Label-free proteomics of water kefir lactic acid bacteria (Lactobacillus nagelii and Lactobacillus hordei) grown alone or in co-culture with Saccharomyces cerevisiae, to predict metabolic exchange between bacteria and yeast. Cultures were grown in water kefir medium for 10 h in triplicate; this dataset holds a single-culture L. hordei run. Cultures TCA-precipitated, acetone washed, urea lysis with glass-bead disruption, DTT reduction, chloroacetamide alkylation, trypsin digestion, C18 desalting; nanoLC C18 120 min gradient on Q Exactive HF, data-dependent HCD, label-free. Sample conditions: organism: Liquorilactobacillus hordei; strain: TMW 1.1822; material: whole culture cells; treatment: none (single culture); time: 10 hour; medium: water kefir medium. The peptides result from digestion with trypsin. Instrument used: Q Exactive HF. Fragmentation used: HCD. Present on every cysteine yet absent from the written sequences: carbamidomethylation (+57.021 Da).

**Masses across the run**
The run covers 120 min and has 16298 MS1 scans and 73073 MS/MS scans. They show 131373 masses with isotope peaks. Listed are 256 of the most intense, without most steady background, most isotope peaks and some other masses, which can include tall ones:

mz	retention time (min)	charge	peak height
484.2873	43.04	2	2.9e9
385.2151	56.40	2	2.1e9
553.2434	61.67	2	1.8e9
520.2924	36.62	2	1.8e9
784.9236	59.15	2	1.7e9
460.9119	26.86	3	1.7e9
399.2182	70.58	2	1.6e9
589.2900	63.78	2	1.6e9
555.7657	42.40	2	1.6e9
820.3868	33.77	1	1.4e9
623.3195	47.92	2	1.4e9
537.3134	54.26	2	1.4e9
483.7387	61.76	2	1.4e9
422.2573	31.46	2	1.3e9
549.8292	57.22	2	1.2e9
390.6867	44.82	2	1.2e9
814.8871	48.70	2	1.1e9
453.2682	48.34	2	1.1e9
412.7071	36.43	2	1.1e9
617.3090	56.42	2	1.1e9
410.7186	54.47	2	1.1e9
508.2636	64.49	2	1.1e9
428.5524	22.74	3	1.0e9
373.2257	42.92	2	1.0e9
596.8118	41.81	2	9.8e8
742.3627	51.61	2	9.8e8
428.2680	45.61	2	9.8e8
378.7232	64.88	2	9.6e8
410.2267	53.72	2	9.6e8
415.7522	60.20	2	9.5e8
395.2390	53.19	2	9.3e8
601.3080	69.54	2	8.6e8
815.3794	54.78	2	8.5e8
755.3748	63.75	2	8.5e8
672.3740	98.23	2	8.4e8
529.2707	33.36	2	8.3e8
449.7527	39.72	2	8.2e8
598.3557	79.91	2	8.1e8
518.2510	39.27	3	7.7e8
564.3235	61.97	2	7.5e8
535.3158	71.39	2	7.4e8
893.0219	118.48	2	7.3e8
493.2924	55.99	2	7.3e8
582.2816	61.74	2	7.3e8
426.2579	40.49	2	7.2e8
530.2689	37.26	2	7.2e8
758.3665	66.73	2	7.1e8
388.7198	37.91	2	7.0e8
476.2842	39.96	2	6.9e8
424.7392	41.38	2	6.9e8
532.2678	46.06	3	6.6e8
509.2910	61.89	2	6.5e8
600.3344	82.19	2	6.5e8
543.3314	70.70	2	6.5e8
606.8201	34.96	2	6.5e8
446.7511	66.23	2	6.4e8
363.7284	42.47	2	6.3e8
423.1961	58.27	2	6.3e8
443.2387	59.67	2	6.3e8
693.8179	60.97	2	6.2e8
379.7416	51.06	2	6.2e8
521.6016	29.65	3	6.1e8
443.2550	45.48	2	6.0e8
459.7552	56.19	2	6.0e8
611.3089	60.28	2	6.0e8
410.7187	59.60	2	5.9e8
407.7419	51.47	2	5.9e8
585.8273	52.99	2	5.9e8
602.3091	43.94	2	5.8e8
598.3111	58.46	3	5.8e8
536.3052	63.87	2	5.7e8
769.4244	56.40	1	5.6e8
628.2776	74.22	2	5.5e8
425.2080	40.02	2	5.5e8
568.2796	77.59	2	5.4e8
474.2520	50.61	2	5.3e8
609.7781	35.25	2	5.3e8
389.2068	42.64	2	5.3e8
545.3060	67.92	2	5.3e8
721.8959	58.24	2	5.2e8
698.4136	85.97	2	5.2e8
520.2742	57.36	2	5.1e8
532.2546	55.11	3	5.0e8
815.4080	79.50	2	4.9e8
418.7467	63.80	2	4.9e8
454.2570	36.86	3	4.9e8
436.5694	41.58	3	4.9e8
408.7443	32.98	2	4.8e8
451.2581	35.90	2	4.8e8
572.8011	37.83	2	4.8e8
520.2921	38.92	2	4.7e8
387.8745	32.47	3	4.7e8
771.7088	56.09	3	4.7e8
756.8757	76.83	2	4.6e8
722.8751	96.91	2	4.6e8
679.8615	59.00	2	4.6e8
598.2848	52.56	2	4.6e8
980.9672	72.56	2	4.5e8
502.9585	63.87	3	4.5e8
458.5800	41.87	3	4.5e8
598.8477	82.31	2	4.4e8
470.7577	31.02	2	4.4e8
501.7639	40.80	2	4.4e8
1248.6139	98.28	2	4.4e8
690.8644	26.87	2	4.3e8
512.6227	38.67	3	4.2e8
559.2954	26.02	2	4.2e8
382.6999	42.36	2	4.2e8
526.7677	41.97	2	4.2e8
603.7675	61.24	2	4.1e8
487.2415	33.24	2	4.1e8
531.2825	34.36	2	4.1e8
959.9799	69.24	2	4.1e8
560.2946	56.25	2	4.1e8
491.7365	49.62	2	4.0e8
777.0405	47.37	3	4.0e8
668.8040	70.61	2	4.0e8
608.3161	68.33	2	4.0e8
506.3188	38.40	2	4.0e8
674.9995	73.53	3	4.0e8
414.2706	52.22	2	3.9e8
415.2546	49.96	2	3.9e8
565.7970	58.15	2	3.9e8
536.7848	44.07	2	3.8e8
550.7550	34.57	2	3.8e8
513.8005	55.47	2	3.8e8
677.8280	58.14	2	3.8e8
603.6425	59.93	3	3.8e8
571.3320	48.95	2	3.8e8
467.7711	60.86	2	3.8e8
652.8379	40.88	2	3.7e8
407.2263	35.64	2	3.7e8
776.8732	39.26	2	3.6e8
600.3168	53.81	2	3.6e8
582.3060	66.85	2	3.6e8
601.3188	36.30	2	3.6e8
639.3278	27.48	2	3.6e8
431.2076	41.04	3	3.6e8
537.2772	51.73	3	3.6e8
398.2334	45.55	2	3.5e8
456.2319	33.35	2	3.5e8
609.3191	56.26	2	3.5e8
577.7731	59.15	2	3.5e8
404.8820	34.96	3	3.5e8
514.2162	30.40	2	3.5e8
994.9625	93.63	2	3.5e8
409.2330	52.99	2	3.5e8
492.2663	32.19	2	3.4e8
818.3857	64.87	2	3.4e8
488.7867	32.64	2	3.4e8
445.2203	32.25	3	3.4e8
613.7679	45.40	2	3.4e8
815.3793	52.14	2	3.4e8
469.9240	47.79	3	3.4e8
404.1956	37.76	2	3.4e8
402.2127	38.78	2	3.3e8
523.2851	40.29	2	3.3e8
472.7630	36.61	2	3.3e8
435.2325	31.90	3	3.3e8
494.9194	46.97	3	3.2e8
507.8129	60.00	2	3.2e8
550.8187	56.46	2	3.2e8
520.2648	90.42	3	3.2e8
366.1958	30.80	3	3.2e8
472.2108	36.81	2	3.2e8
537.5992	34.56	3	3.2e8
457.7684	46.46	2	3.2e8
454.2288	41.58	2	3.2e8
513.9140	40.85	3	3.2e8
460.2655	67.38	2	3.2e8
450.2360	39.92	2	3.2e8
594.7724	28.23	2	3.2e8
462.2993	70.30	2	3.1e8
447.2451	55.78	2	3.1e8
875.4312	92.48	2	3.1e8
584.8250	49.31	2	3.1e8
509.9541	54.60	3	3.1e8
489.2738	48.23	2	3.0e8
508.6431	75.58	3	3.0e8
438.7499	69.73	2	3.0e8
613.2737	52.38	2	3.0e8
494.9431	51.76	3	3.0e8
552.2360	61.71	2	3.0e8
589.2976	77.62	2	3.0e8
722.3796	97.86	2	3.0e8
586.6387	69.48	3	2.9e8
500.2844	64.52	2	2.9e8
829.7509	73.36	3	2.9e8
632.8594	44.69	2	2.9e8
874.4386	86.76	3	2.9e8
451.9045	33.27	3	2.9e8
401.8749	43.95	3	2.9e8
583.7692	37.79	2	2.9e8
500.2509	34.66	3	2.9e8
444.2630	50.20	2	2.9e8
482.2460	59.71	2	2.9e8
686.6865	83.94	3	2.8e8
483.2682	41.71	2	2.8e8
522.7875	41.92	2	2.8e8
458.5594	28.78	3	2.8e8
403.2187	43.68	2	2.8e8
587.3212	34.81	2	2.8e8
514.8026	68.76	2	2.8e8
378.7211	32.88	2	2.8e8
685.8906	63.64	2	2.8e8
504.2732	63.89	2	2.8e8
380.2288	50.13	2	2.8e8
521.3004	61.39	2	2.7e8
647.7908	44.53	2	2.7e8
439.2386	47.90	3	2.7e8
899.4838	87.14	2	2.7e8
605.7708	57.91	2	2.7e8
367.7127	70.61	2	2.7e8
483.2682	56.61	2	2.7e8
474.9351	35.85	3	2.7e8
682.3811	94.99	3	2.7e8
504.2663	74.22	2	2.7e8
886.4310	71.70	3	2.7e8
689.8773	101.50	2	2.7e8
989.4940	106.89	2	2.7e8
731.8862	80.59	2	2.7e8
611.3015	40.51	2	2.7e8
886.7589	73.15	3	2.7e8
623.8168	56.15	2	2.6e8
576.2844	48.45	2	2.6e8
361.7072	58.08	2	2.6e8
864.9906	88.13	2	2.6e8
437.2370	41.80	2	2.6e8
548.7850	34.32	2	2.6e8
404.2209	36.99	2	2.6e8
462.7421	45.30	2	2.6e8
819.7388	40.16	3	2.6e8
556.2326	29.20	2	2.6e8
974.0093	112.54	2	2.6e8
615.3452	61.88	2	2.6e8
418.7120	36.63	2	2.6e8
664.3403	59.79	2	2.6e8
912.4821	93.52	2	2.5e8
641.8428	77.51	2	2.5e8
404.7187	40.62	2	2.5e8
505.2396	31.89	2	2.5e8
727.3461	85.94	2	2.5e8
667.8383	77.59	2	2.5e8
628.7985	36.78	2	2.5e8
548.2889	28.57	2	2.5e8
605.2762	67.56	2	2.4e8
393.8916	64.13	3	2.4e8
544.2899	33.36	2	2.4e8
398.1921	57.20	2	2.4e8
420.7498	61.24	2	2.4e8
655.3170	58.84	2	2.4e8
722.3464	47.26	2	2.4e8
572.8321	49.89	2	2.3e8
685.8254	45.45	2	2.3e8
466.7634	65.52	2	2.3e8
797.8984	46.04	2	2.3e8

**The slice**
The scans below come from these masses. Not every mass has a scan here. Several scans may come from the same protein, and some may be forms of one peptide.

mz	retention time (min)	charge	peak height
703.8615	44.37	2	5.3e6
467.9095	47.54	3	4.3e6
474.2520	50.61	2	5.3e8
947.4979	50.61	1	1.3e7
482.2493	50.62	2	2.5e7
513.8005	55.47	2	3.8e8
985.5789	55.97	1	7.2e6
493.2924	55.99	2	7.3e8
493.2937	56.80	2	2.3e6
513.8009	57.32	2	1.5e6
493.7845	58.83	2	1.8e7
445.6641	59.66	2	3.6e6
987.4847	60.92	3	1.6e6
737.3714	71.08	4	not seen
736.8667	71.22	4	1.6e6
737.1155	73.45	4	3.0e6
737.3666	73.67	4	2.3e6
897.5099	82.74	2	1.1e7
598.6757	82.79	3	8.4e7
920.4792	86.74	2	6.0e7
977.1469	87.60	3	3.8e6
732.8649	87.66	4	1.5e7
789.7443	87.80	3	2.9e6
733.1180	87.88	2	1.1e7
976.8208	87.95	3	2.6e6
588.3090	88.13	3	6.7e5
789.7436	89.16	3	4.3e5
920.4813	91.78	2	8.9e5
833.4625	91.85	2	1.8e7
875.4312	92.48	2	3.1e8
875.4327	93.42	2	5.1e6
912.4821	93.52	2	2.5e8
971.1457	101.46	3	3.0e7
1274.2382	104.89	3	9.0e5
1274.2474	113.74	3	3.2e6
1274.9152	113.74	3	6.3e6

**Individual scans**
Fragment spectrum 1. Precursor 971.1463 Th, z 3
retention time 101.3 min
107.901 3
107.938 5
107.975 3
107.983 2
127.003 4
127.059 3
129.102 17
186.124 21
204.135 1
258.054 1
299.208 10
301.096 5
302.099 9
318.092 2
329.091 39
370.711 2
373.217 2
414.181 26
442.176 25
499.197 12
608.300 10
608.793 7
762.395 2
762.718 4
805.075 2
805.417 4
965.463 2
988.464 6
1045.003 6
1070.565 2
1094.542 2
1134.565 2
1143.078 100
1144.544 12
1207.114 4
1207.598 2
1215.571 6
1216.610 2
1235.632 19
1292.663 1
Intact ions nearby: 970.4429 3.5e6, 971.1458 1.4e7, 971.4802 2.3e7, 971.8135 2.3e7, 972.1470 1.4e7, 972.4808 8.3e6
Interpretation: CN[-17.0265]AIGKPVITATQMLDSMQENPRPTR
Est. probability: 0.40
Fragment matches: 1143.078 [y_20++], 329.091 [b_3+], 414.181 [a_4+], 442.176 [b_4+], 186.124 [internal GK], 1235.632 [y_22++], 499.197 [b_5+], 608.300 [y_10++], 299.208 [internal IGK], 988.464 [y_17++], 1045.003 [y_18++], 1215.571 [y_10+], 301.096 [a_3+], 1207.114 [y_21++], 370.711 [y_6++], 965.463 [precursor-NH3+++], 1094.542 [y_19++], 373.217 [y_3+], 1134.565 [y_20-NH3++], 258.054 [b_2+]

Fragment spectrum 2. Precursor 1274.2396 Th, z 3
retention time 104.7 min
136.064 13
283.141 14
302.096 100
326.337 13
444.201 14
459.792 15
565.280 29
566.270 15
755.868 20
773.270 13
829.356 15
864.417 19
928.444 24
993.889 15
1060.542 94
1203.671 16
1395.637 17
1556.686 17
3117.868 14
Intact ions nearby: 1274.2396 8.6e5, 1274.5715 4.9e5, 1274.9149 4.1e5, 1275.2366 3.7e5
Interpretation: AEASDVANAVFDGTDATMLSGESANGDYPVEAVATM[+15.9949]AR via the M+1 peak
Est. probability: 0.50
Other contenders: AEASDVANAVFDGTDATMLSGESAN[+0.9840]GDYPVEAVATM[+15.9949]AR, 0.10
The extra dalton could be deamidation or an isotope peak.
Fragment matches for the leading candidate: 1060.542 [y_10+], 565.280 [y_5+], 928.444 [b_10+], 864.417 [y_8+], 1395.637 [y_13+], 829.356 [b_9+], 283.141 [y_5++]

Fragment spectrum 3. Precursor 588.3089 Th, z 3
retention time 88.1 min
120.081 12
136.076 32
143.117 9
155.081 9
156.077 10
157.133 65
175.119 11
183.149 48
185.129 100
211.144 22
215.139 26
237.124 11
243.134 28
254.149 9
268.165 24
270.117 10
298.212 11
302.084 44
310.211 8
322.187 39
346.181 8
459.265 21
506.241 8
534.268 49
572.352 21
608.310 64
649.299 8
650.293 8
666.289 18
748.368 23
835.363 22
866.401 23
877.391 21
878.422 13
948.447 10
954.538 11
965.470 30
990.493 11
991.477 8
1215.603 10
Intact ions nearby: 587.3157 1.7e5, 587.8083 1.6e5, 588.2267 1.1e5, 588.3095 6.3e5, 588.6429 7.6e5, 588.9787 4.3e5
Interpretation: IAVTYPGLIDDVHVGGH
Est. probability: 0.90
Fragment matches: 185.129 [b_2+], 157.133 [a_2+], 608.310 [y_12++], 136.076 [imm. Y], 268.165 [internal PGL], 835.363 [y_8+], 948.447 [y_9+], 156.077 [y_1+], 270.117 [y_3+], 1215.603 [y_12+], 506.241 [y_5+]

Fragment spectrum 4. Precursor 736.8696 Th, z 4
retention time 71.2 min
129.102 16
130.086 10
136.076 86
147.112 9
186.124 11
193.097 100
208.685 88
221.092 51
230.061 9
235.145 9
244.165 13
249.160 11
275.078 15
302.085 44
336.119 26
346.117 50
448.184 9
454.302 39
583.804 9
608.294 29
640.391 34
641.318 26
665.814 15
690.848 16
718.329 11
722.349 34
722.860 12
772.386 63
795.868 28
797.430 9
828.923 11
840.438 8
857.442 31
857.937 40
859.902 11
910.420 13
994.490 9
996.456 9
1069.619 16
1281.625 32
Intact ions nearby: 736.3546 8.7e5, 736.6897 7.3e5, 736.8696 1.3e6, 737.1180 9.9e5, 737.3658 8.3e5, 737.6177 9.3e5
Interpretation: CNAIGKPVITATQM[+15.9949]LDSMQENPRPTR
Est. probability: 0.90
Fragment matches: 346.117 [b_3+], 722.349 [y_12++], 608.294 [y_10++], 795.868 [y_13++], 665.814 [y_11++], 275.078 [b_2+], 910.420 [y_15++], 859.902 [y_14++], 448.184 [internal ATQM[+15.9949]], 996.456 [y_17++], 840.438 [b_8+]

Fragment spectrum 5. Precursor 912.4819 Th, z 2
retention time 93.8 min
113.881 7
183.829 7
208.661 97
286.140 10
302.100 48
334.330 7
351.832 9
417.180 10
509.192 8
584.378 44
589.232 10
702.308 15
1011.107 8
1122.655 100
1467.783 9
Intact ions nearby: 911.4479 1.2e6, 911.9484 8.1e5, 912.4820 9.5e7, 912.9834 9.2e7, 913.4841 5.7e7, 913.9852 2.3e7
Interpretation: GDMGVEIPVENVPLVQK
Est. probability: 0.60
Fragment matches: 1122.655 [y_10+], 584.378 [y_5+], 702.308 [b_7+], 589.232 [b_6+], 417.180 [internal MGVE], 286.140 [internal GVE]

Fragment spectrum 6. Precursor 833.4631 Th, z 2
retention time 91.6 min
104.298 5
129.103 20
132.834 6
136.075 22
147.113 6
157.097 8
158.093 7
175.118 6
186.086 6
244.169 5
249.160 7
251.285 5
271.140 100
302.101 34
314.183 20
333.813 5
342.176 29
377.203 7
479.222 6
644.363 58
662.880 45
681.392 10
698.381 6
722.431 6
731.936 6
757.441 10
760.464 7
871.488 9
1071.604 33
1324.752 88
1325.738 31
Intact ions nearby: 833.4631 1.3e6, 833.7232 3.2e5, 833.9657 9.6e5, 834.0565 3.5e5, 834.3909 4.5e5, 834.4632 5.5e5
Interpretation: GVNAPGVSINLPGITEK
Est. probability: 0.99
Fragment matches: 271.140 [b_3+], 1324.752 [y_13+], 644.363 [y_6+], 662.880 [y_13++], 1071.604 [y_10+], 342.176 [b_4+], 314.183 [a_4+], 129.103 [a_2+], 757.441 [y_7+], 871.488 [y_8+], 157.097 [b_2+], 377.203 [y_3+], 158.093 [internal NA-CO], 186.086 [internal NA], 479.222 [b_6-NH3+], 147.113 [y_1+]

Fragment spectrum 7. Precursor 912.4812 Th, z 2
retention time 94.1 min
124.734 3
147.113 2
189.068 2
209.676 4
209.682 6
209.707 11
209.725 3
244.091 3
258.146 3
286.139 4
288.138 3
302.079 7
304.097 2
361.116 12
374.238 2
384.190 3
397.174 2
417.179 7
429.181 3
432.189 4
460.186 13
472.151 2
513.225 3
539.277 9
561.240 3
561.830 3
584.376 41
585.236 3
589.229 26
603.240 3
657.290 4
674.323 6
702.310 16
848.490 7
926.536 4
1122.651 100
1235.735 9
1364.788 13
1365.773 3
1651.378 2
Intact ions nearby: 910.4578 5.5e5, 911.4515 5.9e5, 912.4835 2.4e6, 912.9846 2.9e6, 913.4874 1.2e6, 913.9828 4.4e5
Interpretation: GDMGVEIPVENVPLVQK
Est. probability: 0.99
Fragment matches: 1122.651 [y_10+], 584.376 [y_5+], 589.229 [b_6+], 702.310 [b_7+], 460.186 [b_5+], 1364.788 [y_12+], 361.116 [b_4+], 1235.735 [y_11+], 417.179 [internal MGVE], 926.536 [y_8+], 432.189 [a_5+], 286.139 [internal GVE], 561.830 [y_10++], 244.091 [internal EN], 258.146 [y_2-NH3+], 288.138 [internal MGV], 189.068 [internal MG], 304.097 [b_3+], 374.238 [y_3+], 147.113 [y_1+]

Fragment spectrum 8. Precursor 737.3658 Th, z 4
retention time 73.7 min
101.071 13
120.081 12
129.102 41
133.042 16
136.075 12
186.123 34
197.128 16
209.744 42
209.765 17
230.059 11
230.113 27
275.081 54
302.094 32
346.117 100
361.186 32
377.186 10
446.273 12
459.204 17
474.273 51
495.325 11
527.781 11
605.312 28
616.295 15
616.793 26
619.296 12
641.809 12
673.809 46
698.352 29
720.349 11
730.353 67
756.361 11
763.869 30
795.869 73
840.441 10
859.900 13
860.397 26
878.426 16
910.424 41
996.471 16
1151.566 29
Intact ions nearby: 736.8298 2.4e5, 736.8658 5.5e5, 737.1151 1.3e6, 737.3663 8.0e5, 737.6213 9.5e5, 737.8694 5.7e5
Interpretation: CNAIGKPVITATQMLDSM[+15.9949]QENPRPTR via the M+2 peak
Est. probability: 0.90
Fragment matches: 346.117 [b_3+], 795.869 [y_13++], 730.353 [y_12++], 275.081 [b_2+], 673.809 [y_11++], 910.424 [y_15++], 186.123 [internal GK], 763.869 [y_13-CH4SO++], 698.352 [y_12-CH4SO++], 605.312 [b_12-NH3++], 230.113 [internal TQ], 860.397 [y_14++ isotope], 616.793 [y_10++ isotope], 459.204 [b_4+], 878.426 [y_15-CH4SO++], 133.042 [a_1+], 197.128 [internal PV], 996.471 [y_17++], 616.295 [y_10++], 859.900 [y_14++], 101.071 [imm. Q], 641.809 [y_11-CH4SO++], 527.781 [b_10++], 840.441 [b_8+]

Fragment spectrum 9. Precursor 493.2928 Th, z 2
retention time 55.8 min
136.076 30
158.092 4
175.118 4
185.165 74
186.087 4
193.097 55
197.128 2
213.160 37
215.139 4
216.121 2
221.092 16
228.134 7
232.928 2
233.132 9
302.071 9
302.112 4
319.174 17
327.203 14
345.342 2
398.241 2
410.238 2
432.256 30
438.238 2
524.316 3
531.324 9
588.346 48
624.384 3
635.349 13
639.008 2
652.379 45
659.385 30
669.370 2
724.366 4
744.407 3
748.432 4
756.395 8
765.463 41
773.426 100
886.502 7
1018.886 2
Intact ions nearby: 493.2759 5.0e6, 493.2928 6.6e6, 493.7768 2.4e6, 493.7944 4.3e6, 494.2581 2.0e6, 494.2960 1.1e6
Interpretation: VLNAGVLGSR
Est. probability: 0.99
Fragment matches: 773.426 [y_8+], 185.165 [a_2+], 588.346 [y_6+], 213.160 [b_2+], 659.385 [y_7+], 432.256 [y_4+], 319.174 [y_3+], 327.203 [b_3+], 531.324 [y_5+], 756.395 [y_8-NH3+], 886.502 [y_9+], 228.134 [internal LN], 158.092 [y_1-NH3+], 175.118 [y_1+], 186.087 [internal NA], 438.238 [b_5-NH3+], 398.241 [b_4+]

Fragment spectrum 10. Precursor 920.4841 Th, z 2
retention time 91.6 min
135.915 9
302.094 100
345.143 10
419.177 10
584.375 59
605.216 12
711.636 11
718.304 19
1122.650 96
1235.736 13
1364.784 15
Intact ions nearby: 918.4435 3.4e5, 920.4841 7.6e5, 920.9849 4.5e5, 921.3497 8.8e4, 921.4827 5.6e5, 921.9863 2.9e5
Compared with scan 7, the neutral mass is about 16.01 Da heavier. Shared peaks include that scan's y_5+, y_10+, y_11+ and y_12+. Moved by the same mass: that scan's b_7+ to 718.304.
Interpretation: GDM[+15.9949]GVEIPVENVPLVQK
Est. probability: 0.90
Fragment matches: 1122.650 [y_10+], 584.375 [y_5+], 718.304 [b_7+], 1364.784 [y_12+], 1235.736 [y_11+], 605.216 [b_6+]

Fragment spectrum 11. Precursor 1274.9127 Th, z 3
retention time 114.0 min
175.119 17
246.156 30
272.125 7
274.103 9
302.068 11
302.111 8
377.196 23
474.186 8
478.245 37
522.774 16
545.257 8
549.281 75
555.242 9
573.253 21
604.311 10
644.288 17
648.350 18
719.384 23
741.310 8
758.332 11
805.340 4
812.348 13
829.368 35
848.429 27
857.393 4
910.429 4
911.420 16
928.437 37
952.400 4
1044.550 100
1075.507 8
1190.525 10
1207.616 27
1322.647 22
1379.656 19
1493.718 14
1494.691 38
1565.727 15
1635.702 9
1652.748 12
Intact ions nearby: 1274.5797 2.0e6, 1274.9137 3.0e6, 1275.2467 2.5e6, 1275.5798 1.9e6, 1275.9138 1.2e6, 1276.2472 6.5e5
Interpretation: AEASDVANAVFDGTDATM[+15.9949]LSGESAN[+0.9840]GDYPVEAVATMAR via the M+2 peak
Est. probability: 0.90
Fragment matches: 1044.550 [y_10+], 549.281 [y_5+], 1494.691 [y_14+], 478.245 [y_4+], 928.437 [b_10+], 829.368 [b_9+], 246.156 [y_2+], 848.429 [y_8+], 1207.616 [y_11+], 377.196 [y_3+], 719.384 [y_7+], 1322.647 [y_12+], 573.253 [b_6+], 1379.656 [y_13+], 648.350 [y_6+], 175.119 [y_1+], 644.288 [b_7+], 522.774 [y_10++], 1565.727 [y_15+], 812.348 [b_9-NH3+], 1652.748 [y_16+], 758.332 [b_8+], 604.311 [y_11++], 1190.525 [b_12+], 555.242 [b_6-H2O+], 1635.702 [b_17+], 274.103 [internal ASD], 1075.507 [b_11+], 545.257 [a_6+], 741.310 [b_8-NH3+], 474.186 [b_5+], 272.125 [b_3+], 910.429 [b_10-H2O+]

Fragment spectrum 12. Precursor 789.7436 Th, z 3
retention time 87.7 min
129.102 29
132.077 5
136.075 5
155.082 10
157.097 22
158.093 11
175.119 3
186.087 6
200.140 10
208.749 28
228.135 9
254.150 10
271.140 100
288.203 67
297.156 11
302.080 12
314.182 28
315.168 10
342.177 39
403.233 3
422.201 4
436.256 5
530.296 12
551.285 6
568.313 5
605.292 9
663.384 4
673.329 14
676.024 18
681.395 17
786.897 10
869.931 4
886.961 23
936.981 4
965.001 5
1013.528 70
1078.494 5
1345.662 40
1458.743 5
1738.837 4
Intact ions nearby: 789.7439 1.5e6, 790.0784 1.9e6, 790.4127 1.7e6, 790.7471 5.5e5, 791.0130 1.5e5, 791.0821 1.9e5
Relative to scan 6, this peptide measures about 701.30 Da heavier. The peaks in common include that scan's b_2+, b_3+ and b_4+. Shifted by that mass, divided by the ion's charge: scan 6's y_3+ to 1078.494 (y_9+ here), y_6+ to 1345.662 (y_12+ here), y_7+ to 1458.743 (y_13+ here), y_13++ to 1013.528 (y_19++ here).
Interpretation: GVNAPGVSINLPGITEKDSDDIR
Est. probability: 0.99
Fragment matches: 271.140 [b_3+], 1013.528 [y_19++], 288.203 [y_2+], 1345.662 [y_12+], 342.177 [b_4+], 129.102 [a_2+], 314.182 [a_4+], 886.961 [y_16++], 157.097 [b_2+], 673.329 [y_12++], 158.093 [y_1-NH3+], 297.156 [internal SIN-H2O], 200.140 [internal IN-CO], 786.897 [y_14++], 315.168 [internal SIN], 254.150 [internal PGV], 155.082 [internal PG], 605.292 [y_5+], 228.135 [internal IN], 186.087 [internal NA], 1078.494 [y_9+], 1458.743 [y_13+], 568.313 [internal PGVSIN], 965.001 [y_18++], 422.201 [b_5-NH3+], 403.233 [y_3+], 175.119 [y_1+]

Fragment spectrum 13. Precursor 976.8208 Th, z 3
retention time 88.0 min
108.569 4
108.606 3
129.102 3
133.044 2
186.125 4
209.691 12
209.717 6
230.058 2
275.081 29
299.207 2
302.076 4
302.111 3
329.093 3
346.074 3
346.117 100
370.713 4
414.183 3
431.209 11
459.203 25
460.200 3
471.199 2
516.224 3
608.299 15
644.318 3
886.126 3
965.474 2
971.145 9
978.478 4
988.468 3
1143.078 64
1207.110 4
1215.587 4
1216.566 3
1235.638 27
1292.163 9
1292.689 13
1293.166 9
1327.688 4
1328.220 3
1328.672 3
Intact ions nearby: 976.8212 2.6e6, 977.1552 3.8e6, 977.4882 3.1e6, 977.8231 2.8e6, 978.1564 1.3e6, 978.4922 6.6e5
Against scan 4, this peptide measures about 16.01 Da lighter. Recurring here: that scan's b_2+, b_3+ and y_10++. Shifted by that mass, divided by the ion's charge: that scan's y_17++ to 988.468.
Interpretation: CNAIGKPVITATQMLDSMQENPRPTR
Est. probability: 0.90
Fragment matches: 346.117 [b_3+], 1143.078 [y_20++], 275.081 [b_2+], 1235.638 [y_22++], 459.203 [b_4+], 608.299 [y_10++], 431.209 [a_4+], 971.145 [precursor-NH3+++], 1292.163 [y_23++], 370.713 [y_6++], 1327.688 [y_24++], 186.125 [internal GK], 1215.587 [y_10+], 1207.110 [y_21++], 329.093 [b_3-NH3+], 516.224 [b_5+], 644.318 [b_6+], 988.468 [y_17++], 133.044 [a_1+], 299.207 [internal IGK]

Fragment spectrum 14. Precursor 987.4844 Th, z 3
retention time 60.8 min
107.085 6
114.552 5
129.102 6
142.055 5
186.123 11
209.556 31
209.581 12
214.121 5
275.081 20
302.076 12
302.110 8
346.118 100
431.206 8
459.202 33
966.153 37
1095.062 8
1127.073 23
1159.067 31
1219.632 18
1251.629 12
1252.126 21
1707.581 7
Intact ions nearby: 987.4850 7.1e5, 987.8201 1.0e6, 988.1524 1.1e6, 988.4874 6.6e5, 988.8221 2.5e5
Compared with scan 13, this peptide measures about 31.99 Da heavier. Recurring here: scan 13's b_2+, b_3+ and b_4+. Shifted by that mass, divided by the ion's charge: that scan's y_20++ to 1159.067, y_22++ to 1251.629.
Interpretation: CNAIGKPVITATQM[+15.9949]LDSM[+15.9949]QENPRPTR
Est. probability: 0.60
Fragment matches: 346.118 [b_3+], 966.153 [precursor-CH4SO+++], 459.202 [b_4+], 1159.067 [y_20++], 1127.073 [y_20-CH4SO++], 1252.126 [y_22++ isotope], 275.081 [b_2+], 1219.632 [y_22-CH4SO++], 1251.629 [y_22++], 186.123 [internal GK], 431.206 [a_4+]

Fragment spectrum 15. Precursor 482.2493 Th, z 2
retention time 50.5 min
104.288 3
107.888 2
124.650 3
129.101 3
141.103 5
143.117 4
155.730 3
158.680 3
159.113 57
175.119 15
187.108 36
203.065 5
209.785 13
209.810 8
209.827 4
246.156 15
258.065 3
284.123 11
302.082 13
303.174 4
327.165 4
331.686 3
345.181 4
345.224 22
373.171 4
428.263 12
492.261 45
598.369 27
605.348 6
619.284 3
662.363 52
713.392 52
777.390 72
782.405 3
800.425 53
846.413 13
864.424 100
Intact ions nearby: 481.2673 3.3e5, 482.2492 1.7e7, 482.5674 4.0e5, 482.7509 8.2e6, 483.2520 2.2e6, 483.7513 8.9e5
Interpretation: VSDGLM[+15.9949]VAR
Est. probability: 0.99
Fragment matches: 864.424 [y_8+], 777.390 [y_7+], 159.113 [a_2+], 800.425 [y_8-CH4SO+], 713.392 [y_7-CH4SO+], 662.363 [y_6+], 492.261 [y_4+], 187.108 [b_2+], 598.369 [y_6-CH4SO+], 345.224 [y_3+], 175.119 [y_1+], 246.156 [y_2+], 846.413 [y_8-H2O+], 428.263 [y_4-CH4SO+], 284.123 [b_3-H2O+], 605.348 [y_5+], 203.065 [internal SD], 303.174 [y_5++], 373.171 [internal SDGL], 331.686 [y_6++]

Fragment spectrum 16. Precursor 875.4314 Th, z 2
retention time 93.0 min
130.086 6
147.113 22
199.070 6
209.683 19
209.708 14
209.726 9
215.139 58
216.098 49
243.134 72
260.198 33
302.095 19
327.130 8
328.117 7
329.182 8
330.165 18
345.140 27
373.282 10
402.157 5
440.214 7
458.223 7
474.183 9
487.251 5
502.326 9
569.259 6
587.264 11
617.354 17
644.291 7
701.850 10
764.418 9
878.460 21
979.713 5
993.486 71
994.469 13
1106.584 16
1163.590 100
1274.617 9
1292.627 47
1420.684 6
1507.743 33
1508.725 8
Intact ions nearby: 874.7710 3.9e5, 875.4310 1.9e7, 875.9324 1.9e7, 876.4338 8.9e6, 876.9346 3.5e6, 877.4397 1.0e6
Interpretation: IESQEGIDNFDEILK
Est. probability: 0.99
Fragment matches: 1163.590 [y_10+], 243.134 [b_2+], 993.486 [y_8+], 215.139 [a_2+], 216.098 [internal SQ], 1292.627 [y_11+], 260.198 [y_2+], 1507.743 [y_13+], 345.140 [internal ESQ], 147.113 [y_1+], 878.460 [y_7+], 330.165 [b_3+], 617.354 [y_5+], 1106.584 [y_9+], 587.264 [b_5+], 373.282 [y_3+], 701.850 [y_12-H2O++], 764.418 [y_6+], 502.326 [y_4+], 1274.617 [y_11-H2O+], 474.183 [internal ESQE], 327.130 [internal ESQ-H2O], 440.214 [b_4-H2O+], 458.223 [b_4+], 644.291 [b_6+], 130.086 [y_1-NH3+], 1420.684 [y_12+], 569.259 [b_5-H2O+]

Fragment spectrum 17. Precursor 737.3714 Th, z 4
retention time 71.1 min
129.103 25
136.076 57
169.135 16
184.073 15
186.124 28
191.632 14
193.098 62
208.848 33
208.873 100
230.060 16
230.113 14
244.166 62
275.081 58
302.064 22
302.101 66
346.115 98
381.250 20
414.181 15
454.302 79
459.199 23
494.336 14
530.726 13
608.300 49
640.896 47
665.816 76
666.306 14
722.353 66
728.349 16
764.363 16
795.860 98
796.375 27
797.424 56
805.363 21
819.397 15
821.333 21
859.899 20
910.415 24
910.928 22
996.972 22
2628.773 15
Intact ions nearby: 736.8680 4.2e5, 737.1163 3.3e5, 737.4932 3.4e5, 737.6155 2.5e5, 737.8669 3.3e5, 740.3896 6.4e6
Interpretation: CNAIGKPVITATQM[+15.9949]LDSMQENPRPTR via the M+2 peak
Est. probability: 0.90
Fragment matches: 795.860 [y_13++], 346.115 [b_3+], 665.816 [y_11++], 722.353 [y_12++], 275.081 [b_2+], 608.300 [y_10++], 910.415 [y_15++], 459.199 [b_4+], 859.899 [y_14++]

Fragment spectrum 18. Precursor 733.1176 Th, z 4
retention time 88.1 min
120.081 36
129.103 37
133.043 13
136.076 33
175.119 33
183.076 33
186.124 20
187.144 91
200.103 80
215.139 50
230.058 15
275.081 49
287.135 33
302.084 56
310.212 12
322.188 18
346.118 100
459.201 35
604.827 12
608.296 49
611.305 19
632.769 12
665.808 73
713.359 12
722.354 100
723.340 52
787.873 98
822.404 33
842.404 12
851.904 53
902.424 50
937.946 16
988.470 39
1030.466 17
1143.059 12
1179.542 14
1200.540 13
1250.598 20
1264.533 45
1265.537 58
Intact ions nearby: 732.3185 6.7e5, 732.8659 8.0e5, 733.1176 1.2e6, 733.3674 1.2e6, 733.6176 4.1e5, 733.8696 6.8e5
Interpretation: CNAIGKPVITATQMLDSMQENPRPTR via the M+1 peak
Est. probability: 0.99
Fragment matches: 346.118 [b_3+], 722.354 [y_12++], 787.873 [y_13++], 187.144 [internal IT-CO], 665.808 [y_11++], 851.904 [y_14++], 215.139 [internal IT], 902.424 [y_15++], 608.296 [y_10++], 275.081 [b_2+], 988.470 [y_17++], 459.201 [b_4+], 175.119 [y_1+], 186.124 [internal GK], 937.946 [y_16++], 133.043 [a_1+], 310.212 [internal PVI], 604.827 [b_12-H2O++], 1143.059 [y_20++]

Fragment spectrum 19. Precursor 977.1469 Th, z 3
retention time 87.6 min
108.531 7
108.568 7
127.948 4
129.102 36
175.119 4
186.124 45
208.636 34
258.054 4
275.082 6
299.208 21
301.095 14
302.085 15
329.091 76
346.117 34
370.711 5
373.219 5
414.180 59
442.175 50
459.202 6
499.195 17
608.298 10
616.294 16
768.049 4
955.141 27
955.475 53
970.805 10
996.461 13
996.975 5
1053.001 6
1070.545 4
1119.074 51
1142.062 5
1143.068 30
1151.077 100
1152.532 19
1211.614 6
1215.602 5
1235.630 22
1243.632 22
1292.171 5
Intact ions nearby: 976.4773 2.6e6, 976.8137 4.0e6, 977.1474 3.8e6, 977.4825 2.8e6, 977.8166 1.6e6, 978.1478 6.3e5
Interpretation: CNAIGKPVITATQMLDSMQENPRPTR via the M+1 peak
Est. probability: 0.90
Fragment matches: 329.091 [b_3-NH3+], 442.175 [b_4-NH3+], 346.117 [b_3+], 1143.068 [y_20++], 1235.630 [y_22++], 299.208 [internal IGK], 499.195 [b_5-NH3+], 608.298 [y_10++], 459.202 [b_4+], 275.082 [b_2+], 373.219 [y_3+], 370.711 [y_6++], 1292.171 [y_23++], 175.119 [y_1+], 258.054 [b_2-NH3+]

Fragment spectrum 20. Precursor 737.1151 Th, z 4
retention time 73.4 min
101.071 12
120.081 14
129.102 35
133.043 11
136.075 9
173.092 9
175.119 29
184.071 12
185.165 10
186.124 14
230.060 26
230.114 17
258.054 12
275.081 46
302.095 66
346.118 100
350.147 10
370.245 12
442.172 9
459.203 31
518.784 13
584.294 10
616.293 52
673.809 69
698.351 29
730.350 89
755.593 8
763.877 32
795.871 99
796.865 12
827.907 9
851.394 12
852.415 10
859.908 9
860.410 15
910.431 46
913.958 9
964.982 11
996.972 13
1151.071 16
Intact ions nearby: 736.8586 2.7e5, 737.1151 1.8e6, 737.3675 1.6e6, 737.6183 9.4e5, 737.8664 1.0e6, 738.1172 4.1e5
Interpretation: CNAIGKPVITATQMLDSM[+15.9949]QENPRPTR via the M+1 peak
Est. probability: 0.90
Fragment matches: 346.118 [b_3+], 795.871 [y_13++], 730.350 [y_12++], 673.809 [y_11++], 616.293 [y_10++], 275.081 [b_2+], 910.431 [y_15++], 763.877 [y_13-CH4SO++], 459.203 [b_4+], 698.351 [y_12-CH4SO++], 175.119 [y_1+], 230.114 [internal TQ], 1151.071 [y_20++], 860.410 [y_14++ isotope], 186.124 [internal GK], 518.784 [b_10-H2O++], 851.394 [y_14-NH3++], 101.071 [imm. Q], 258.054 [b_2-NH3+], 370.245 [internal AIGK], 133.043 [a_1+], 584.294 [y_10-CH4SO++], 859.908 [y_14++], 442.172 [b_4-NH3+], 827.907 [y_14-CH4SO++], 173.092 [internal TA]

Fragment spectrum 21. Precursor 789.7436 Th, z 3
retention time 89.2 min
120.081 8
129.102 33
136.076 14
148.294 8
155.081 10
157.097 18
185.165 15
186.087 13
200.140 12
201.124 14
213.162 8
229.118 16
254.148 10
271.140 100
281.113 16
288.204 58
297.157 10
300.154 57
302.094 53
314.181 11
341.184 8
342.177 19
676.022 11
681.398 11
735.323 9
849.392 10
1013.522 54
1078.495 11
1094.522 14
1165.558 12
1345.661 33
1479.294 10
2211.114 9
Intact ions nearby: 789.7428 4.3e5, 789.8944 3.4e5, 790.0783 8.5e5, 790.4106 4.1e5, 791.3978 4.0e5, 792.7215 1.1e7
The same precursor as scan 12. Recurring here: that scan's b_2+, b_3+, b_4+, y_2+, y_9+, y_12+ and y_19++.
Interpretation: GVNAPGVSINLPGITEKDSDDIR
Est. probability: 0.90
Fragment matches: 271.140 [b_3+], 288.204 [y_2+], 1013.522 [y_19++], 1345.661 [y_12+], 129.102 [a_2+], 342.177 [b_4+], 157.097 [b_2+], 229.118 [internal DI], 201.124 [internal SI], 186.087 [internal NA], 314.181 [a_4+], 1078.495 [y_9+], 155.081 [internal PG], 254.148 [internal PGV], 2211.114 [y_21+], 341.184 [internal PGVS]

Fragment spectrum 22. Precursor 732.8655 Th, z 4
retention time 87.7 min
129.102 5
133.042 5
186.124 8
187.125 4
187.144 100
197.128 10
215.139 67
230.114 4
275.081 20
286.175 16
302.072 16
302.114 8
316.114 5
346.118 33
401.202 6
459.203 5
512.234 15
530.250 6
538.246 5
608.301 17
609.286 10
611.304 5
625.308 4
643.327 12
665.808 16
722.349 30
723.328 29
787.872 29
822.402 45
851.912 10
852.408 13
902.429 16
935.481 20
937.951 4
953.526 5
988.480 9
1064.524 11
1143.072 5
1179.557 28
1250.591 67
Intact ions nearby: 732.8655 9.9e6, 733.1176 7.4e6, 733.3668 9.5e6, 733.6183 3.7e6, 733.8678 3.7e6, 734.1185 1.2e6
The same neutral mass as scan 13, at another charge and at about the same time. Shared peaks include scan 13's b_2+, b_3+, b_4+, y_10++, y_17++ and y_20++.
Interpretation: CNAIGKPVITATQMLDSMQENPRPTR
Est. probability: 0.90
Fragment matches: 346.118 [b_3+], 722.349 [y_12++], 787.872 [y_13++], 275.081 [b_2+], 608.301 [y_10++], 665.808 [y_11++], 902.429 [y_15++], 286.175 [internal ITA], 852.408 [y_14++ isotope], 851.912 [y_14++], 988.480 [y_17++], 1143.072 [y_20++], 459.203 [b_4+], 953.526 [b_9+], 133.042 [a_1+], 937.951 [y_16++]

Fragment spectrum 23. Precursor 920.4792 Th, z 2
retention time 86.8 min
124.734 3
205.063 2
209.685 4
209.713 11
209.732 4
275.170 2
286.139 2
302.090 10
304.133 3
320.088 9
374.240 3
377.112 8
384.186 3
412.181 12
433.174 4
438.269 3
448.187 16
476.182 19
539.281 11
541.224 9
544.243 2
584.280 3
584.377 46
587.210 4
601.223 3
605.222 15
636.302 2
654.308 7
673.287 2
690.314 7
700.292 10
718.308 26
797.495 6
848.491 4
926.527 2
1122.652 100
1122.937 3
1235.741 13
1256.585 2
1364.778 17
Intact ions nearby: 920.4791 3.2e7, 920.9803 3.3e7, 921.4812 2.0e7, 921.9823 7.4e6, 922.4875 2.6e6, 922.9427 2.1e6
The same precursor as scan 10, but 5 min earlier. The peaks in common include scan 10's b_6+, b_7+, y_5+, y_10+, y_11+ and y_12+.
Interpretation: GDM[+15.9949]GVEIPVENVPLVQK
Est. probability: 0.99
Fragment matches: 1122.652 [y_10+], 584.377 [y_5+], 718.308 [b_7+], 476.182 [b_5+], 1364.778 [y_12+], 448.187 [a_5+], 605.222 [b_6+], 1235.741 [y_11+], 412.181 [b_5-CH4SO+], 539.281 [internal PVENV], 700.292 [b_7-H2O+], 320.088 [b_3+], 541.224 [b_6-CH4SO+], 377.112 [b_4+], 690.314 [a_7+], 654.308 [b_7-CH4SO+], 797.495 [y_7+], 587.210 [b_6-H2O+], 433.174 [internal M[+15.9949]GVE], 304.133 [internal M[+15.9949]GV], 374.240 [y_3+], 438.269 [internal PLVQ], 275.170 [y_2+], 205.063 [internal M[+15.9949]G], 926.527 [y_8+], 1256.585 [b_12+], 286.139 [internal GVE]

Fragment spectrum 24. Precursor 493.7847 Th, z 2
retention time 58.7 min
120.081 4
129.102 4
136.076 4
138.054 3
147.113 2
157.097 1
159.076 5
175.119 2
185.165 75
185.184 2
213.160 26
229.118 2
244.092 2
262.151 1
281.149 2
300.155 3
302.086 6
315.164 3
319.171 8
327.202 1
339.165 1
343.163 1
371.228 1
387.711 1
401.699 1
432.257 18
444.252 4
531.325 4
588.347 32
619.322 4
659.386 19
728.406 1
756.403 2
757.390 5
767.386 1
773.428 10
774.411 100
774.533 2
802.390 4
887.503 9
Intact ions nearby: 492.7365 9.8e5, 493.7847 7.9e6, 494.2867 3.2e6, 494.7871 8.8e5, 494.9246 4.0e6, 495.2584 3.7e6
Compared with scan 9, the neutral mass is about 0.98 Da heavier. The peaks in common include scan 9's b_2+, y_1+, y_3+, y_4+, y_5+, y_6+ and y_7+. Moved by the same mass: scan 9's y_8+ to 774.411, y_9+ to 887.503.
Interpretation: VLN[+0.9840]AGVLGSR
Est. probability: 0.99
Fragment matches: 774.411 [y_8+], 185.165 [a_2+], 588.347 [y_6+], 213.160 [b_2+], 659.386 [y_7+], 432.257 [y_4+], 887.503 [y_9+], 319.171 [y_3+], 757.390 [y_8-NH3+], 444.252 [y_9++], 531.325 [y_5+], 129.102 [internal GV-CO], 300.155 [internal LN[+0.9840]A], 175.119 [y_1+], 229.118 [internal LN[+0.9840]], 756.403 [y_8-H2O+], 244.092 [internal N[+0.9840]AG], 157.097 [internal GV], 387.711 [y_8++], 343.163 [internal N[+0.9840]AGV], 262.151 [y_2+], 327.202 [internal GVLG]

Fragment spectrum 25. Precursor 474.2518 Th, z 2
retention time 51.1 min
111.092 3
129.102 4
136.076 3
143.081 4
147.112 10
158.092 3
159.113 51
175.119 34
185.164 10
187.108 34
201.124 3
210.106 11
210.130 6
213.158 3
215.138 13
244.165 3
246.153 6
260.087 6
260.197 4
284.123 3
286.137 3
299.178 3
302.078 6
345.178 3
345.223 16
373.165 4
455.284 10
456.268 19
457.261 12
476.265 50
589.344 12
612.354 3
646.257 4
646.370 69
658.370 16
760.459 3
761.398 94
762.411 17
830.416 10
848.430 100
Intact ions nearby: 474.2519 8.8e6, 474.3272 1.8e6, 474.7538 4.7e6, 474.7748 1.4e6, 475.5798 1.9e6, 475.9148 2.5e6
Relative to scan 15, this peptide measures about 16.00 Da lighter. Shared peaks include scan 15's b_2+, y_1+, y_2+ and y_3+. Moved by the same mass: that scan's y_4+ to 476.265, y_5+ to 589.344, y_6+ to 646.370, y_7+ to 761.398, y_8+ to 848.430.
Interpretation: VSDGLMVAR
Est. probability: 0.99
Fragment matches: 848.430 [y_8+], 761.398 [y_7+], 646.370 [y_6+], 159.113 [a_2+], 476.265 [y_4+], 187.108 [b_2+], 175.119 [y_1+], 345.223 [y_3+], 589.344 [y_5+], 830.416 [y_8-H2O+], 246.153 [y_2+], 260.087 [internal SDG], 284.123 [b_3-H2O+], 158.092 [y_1-NH3+]

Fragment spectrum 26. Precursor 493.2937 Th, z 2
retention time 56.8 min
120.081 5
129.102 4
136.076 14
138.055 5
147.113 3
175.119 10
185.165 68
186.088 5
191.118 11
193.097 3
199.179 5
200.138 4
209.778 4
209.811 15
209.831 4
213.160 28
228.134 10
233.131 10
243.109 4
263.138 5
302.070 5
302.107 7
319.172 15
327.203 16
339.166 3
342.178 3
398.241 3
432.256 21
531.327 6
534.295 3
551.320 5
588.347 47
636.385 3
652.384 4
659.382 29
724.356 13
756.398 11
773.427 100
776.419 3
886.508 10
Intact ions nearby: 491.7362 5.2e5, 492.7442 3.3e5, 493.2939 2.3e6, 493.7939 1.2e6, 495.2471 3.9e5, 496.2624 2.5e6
Same precursor as scan 9. The peaks in common include that scan's y_1+, y_3+, y_4+, y_5+, y_6+, y_7+, y_8+ and y_9+.
Interpretation: VLNAGVLGSR
Est. probability: 0.99
Fragment matches: 773.427 [y_8+], 185.165 [a_2+], 588.347 [y_6+], 659.382 [y_7+], 213.160 [b_2+], 432.256 [y_4+], 327.203 [b_3+], 319.172 [y_3+], 756.398 [y_8-NH3+], 886.508 [y_9+], 175.119 [y_1+], 228.134 [internal LN], 531.327 [y_5+], 186.088 [internal NA], 200.138 [internal LN-CO], 243.109 [internal NAG], 398.241 [b_4+], 342.178 [internal NAGV]

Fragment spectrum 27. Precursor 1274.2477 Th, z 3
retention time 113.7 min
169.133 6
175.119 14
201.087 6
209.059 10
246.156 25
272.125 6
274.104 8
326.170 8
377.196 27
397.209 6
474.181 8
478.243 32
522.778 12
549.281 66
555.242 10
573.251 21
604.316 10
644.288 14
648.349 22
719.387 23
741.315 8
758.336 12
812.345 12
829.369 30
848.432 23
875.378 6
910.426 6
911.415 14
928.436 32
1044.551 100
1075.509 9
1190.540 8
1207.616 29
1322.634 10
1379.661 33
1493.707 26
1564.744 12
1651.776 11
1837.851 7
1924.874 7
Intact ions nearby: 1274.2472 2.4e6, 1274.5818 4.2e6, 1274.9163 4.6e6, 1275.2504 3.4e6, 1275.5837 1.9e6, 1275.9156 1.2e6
Interpretation: AEASDVANAVFDGTDATM[+15.9949]LSGESANGDYPVEAVATMAR via the M+1 peak
Est. probability: 0.90
Fragment matches: 1044.551 [y_10+], 549.281 [y_5+], 1379.661 [y_13+], 478.243 [y_4+], 928.436 [b_10+], 829.369 [b_9+], 1207.616 [y_11+], 377.196 [y_3+], 1493.707 [y_14+], 246.156 [y_2+], 719.387 [y_7+], 848.432 [y_8+], 648.349 [y_6+], 573.251 [b_6+], 911.415 [b_10-NH3+], 175.119 [y_1+], 644.288 [b_7+], 522.778 [y_10++], 812.345 [b_9-NH3+], 758.336 [b_8+], 1564.744 [y_15+], 1651.776 [y_16+], 1322.634 [y_12+], 555.242 [b_6-H2O+], 604.316 [y_11++], 1075.509 [b_11+], 274.104 [internal ASD], 1190.540 [b_12+], 474.181 [b_5+], 326.170 [internal PVE], 1837.851 [y_18+], 1924.874 [y_19+], 397.209 [internal PVEA], 272.125 [b_3+], 201.087 [b_2+], 910.426 [b_10-H2O+]

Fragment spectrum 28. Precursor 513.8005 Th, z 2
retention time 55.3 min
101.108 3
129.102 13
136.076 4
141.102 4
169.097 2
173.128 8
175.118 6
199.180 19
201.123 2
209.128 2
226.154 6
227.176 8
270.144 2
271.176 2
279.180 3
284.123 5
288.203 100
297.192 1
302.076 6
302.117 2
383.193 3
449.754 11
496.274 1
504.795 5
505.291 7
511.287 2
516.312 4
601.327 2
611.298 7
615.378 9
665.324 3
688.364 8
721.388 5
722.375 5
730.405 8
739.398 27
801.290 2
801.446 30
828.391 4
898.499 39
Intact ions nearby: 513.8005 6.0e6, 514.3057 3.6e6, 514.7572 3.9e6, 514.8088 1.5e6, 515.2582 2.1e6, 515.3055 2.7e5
Interpretation: KPADVLDIR
Est. probability: 0.99
Fragment matches: 288.203 [y_2+], 898.499 [y_8+], 801.446 [y_7+], 739.398 [b_7+], 449.754 [y_8++], 615.378 [y_5+], 730.405 [y_6+], 505.291 [precursor-NH3++], 226.154 [b_2+], 175.118 [y_1+], 722.375 [b_7-NH3+], 284.123 [internal PAD], 721.388 [b_7-H2O+], 504.795 [precursor-H2O++], 516.312 [y_4+], 141.102 [internal PA-CO], 279.180 [b_3-H2O+], 101.108 [a_1+], 383.193 [internal PADV], 271.176 [y_2-NH3+], 511.287 [b_5+], 169.097 [internal PA], 209.128 [b_2-NH3+], 297.192 [b_3+], 496.274 [internal PADVL]

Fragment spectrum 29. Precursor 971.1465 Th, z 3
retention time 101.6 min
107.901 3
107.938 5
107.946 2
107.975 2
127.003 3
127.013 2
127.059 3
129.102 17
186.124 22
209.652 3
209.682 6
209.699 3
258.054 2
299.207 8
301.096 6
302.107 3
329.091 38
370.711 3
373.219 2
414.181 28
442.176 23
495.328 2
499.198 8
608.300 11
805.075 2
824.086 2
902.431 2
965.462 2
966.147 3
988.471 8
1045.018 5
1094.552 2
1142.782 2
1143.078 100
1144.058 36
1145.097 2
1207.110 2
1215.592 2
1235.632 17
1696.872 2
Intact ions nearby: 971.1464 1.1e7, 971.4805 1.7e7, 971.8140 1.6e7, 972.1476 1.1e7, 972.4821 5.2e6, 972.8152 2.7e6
Interpretation: CN[-17.0265]AIGKPVITATQMLDSMQENPRPTR
Est. probability: 0.40
Fragment matches: 1143.078 [y_20++], 329.091 [b_3+], 414.181 [a_4+], 442.176 [b_4+], 186.124 [internal GK], 1235.632 [y_22++], 608.300 [y_10++], 499.198 [b_5+], 299.207 [internal IGK], 988.471 [y_17++], 301.096 [a_3+], 1045.018 [y_18++], 370.711 [y_6++], 1207.110 [y_21++], 258.054 [b_2+], 902.431 [y_15++], 373.219 [y_3+], 1094.552 [y_19++], 1215.592 [y_10+], 965.462 [precursor-NH3+++]

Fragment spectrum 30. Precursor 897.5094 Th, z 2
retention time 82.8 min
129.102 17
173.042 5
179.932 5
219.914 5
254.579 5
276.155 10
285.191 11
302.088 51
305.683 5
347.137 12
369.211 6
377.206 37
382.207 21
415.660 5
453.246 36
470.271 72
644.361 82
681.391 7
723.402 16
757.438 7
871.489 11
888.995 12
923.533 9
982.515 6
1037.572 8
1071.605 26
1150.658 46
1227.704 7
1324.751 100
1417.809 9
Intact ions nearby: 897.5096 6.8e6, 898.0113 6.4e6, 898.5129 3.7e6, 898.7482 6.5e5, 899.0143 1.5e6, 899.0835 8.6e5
Compared with scan 6, the neutral mass is about 128.09 Da heavier. The peaks in common include that scan's y_3+, y_6+, y_7+, y_8+, y_10+ and y_13+. Moved by the same mass: that scan's b_2+ to 285.191 (b_3+ here), b_4+ to 470.271 (b_5+ here).
Interpretation: KGVNAPGVSINLPGITEK
Est. probability: 0.99
Fragment matches: 1324.751 [y_13+], 644.361 [y_6+], 470.271 [b_5+], 1150.658 [b_12+], 377.206 [y_3+], 453.246 [b_5-NH3+], 1071.605 [y_10+], 382.207 [b_4-NH3+], 129.102 [y_1-H2O+], 888.995 [precursor-NH3++], 871.489 [y_8+], 285.191 [b_3+], 276.155 [y_2+], 923.533 [b_10+], 1417.809 [b_15+], 1037.572 [b_11+], 1227.704 [y_12+], 757.438 [y_7+], 369.211 [internal PGIT]

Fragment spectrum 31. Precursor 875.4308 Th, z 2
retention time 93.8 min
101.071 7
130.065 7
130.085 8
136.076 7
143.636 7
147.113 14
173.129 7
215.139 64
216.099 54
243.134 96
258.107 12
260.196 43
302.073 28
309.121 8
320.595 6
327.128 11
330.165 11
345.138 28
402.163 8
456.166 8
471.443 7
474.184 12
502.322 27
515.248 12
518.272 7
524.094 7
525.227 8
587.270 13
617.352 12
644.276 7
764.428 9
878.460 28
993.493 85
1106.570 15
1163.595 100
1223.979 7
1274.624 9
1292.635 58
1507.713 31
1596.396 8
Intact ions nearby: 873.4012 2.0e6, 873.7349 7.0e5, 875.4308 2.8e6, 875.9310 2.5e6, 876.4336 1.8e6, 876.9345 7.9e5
Same precursor as scan 16. The peaks in common include scan 16's y_5+, y_6+, y_7+, y_8+, y_9+, y_10+, y_11+ and y_13+.
Interpretation: IESQEGIDNFDEILK
Est. probability: 0.99
Fragment matches: 1163.595 [y_10+], 243.134 [b_2+], 993.493 [y_8+], 215.139 [a_2+], 1292.635 [y_11+], 216.099 [internal SQ], 260.196 [y_2+], 1507.713 [y_13+], 345.138 [internal ESQ], 878.460 [y_7+], 502.322 [y_4+], 1106.570 [y_9+], 147.113 [y_1+], 587.270 [b_5+], 617.352 [y_5+], 474.184 [internal ESQE], 258.107 [internal QE], 330.165 [b_3+], 327.128 [internal ESQ-H2O], 1274.624 [y_11-H2O+], 764.428 [y_6+], 130.085 [y_1-NH3+], 402.163 [internal SQEG], 101.071 [imm. Q]

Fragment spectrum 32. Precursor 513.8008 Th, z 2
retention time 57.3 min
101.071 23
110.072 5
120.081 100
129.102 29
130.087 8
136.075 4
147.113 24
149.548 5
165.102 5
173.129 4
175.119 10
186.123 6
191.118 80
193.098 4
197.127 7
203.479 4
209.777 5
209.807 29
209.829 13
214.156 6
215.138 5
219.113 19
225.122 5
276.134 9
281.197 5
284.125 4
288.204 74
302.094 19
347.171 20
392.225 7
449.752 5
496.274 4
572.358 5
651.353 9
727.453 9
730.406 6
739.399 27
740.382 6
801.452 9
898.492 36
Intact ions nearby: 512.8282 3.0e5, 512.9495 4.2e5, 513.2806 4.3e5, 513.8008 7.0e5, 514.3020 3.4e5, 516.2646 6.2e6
The same precursor as scan 28, but 2 min later. Shared peaks include that scan's b_7+, y_1+, y_2+, y_6+, y_7+, y_8+ and y_8++.
Interpretation: KPADVLDIR
Est. probability: 0.99
Fragment matches: 288.204 [y_2+], 898.492 [y_8+], 739.399 [b_7+], 175.119 [y_1+], 801.452 [y_7+], 392.225 [y_7-H2O++], 730.406 [y_6+], 449.752 [y_8++], 496.274 [internal PADVL], 284.125 [internal PAD]

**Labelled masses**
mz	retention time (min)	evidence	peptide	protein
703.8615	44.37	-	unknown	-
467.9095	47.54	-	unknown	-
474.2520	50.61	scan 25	VSDGLMVAR	Pyruvate kinase (A0A3Q8CXL4)
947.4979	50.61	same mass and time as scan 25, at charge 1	VSDGLMVAR	Pyruvate kinase (A0A3Q8CXL4)
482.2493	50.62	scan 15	VSDGLM[+15.9949]VAR	Pyruvate kinase (A0A3Q8CXL4)
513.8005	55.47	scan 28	KPADVLDIR	Pyruvate kinase (A0A3Q8CXL4)
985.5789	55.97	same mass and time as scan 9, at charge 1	VLNAGVLGSR	Pyruvate kinase (A0A3Q8CXL4)
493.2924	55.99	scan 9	VLNAGVLGSR	Pyruvate kinase (A0A3Q8CXL4)
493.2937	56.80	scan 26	VLNAGVLGSR	Pyruvate kinase (A0A3Q8CXL4)
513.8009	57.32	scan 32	KPADVLDIR	Pyruvate kinase (A0A3Q8CXL4)
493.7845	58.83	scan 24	VLN[+0.9840]AGVLGSR	Pyruvate kinase (A0A3Q8CXL4)
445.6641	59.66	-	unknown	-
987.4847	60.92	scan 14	CNAIGKPVITATQM[+15.9949]LDSM[+15.9949]QENPRPTR (uncertain)	Pyruvate kinase (A0A3Q8CXL4), if the peptide is right
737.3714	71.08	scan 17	CNAIGKPVITATQM[+15.9949]LDSMQENPRPTR via the M+2 peak	Pyruvate kinase (A0A3Q8CXL4)
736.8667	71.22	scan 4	CNAIGKPVITATQM[+15.9949]LDSMQENPRPTR	Pyruvate kinase (A0A3Q8CXL4)
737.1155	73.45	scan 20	CNAIGKPVITATQMLDSM[+15.9949]QENPRPTR via the M+1 peak	Pyruvate kinase (A0A3Q8CXL4)
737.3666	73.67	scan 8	CNAIGKPVITATQMLDSM[+15.9949]QENPRPTR via the M+2 peak	Pyruvate kinase (A0A3Q8CXL4)
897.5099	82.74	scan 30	KGVNAPGVSINLPGITEK	Pyruvate kinase (A0A3Q8CXL4)
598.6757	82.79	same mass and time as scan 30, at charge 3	KGVNAPGVSINLPGITEK	Pyruvate kinase (A0A3Q8CXL4)
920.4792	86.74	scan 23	GDM[+15.9949]GVEIPVENVPLVQK	Pyruvate kinase (A0A3Q8CXL4)
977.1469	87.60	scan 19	CNAIGKPVITATQMLDSMQENPRPTR via the M+1 peak	Pyruvate kinase (A0A3Q8CXL4)
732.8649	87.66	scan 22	CNAIGKPVITATQMLDSMQENPRPTR	Pyruvate kinase (A0A3Q8CXL4)
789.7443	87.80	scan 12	GVNAPGVSINLPGITEKDSDDIR	Pyruvate kinase (A0A3Q8CXL4)
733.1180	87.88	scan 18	CNAIGKPVITATQMLDSMQENPRPTR via the M+1 peak	Pyruvate kinase (A0A3Q8CXL4)
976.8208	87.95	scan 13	CNAIGKPVITATQMLDSMQENPRPTR	Pyruvate kinase (A0A3Q8CXL4)
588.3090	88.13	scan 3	IAVTYPGLIDDVHVGGH	Pyruvate kinase (A0A3Q8CXL4)
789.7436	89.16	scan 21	GVNAPGVSINLPGITEKDSDDIR	Pyruvate kinase (A0A3Q8CXL4)
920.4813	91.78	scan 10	GDM[+15.9949]GVEIPVENVPLVQK	Pyruvate kinase (A0A3Q8CXL4)
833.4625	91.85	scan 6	GVNAPGVSINLPGITEK	Pyruvate kinase (A0A3Q8CXL4)
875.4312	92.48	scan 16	IESQEGIDNFDEILK	Pyruvate kinase (A0A3Q8CXL4)
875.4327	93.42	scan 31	IESQEGIDNFDEILK	Pyruvate kinase (A0A3Q8CXL4)
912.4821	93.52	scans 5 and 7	GDMGVEIPVENVPLVQK	Pyruvate kinase (A0A3Q8CXL4)
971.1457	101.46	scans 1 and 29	CN[-17.0265]AIGKPVITATQMLDSMQENPRPTR (only a guess)	Pyruvate kinase (A0A3Q8CXL4), if the peptide is right
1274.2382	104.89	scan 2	AEASDVANAVFDGTDATMLSGESANGDYPVEAVATM[+15.9949]AR via the M+1 peak (uncertain)	Pyruvate kinase (A0A3Q8CXL4), if the peptide is right
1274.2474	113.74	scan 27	AEASDVANAVFDGTDATM[+15.9949]LSGESANGDYPVEAVATMAR via the M+1 peak	Pyruvate kinase (A0A3Q8CXL4)
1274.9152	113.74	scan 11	AEASDVANAVFDGTDATM[+15.9949]LSGESAN[+0.9840]GDYPVEAVATMAR via the M+2 peak	Pyruvate kinase (A0A3Q8CXL4)

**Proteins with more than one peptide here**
- Scans 3, 4, 6, 7, 8, 9, 10, 11, 12, 13, 15, 16, 17, 18, 19, 20, 21, 22, 23, 24, 25, 26, 27, 28, 30, 31 and 32: 11 peptides of Pyruvate kinase (BSQ49_06445, A0A3Q8CXL4, Liquorilactobacillus hordei). These scans cover residues 105-121, 147-180, 197-205, 222-262 and 268-331 of its 586 residues. Scans 1, 2, 5, 14 and 29 may belong here too.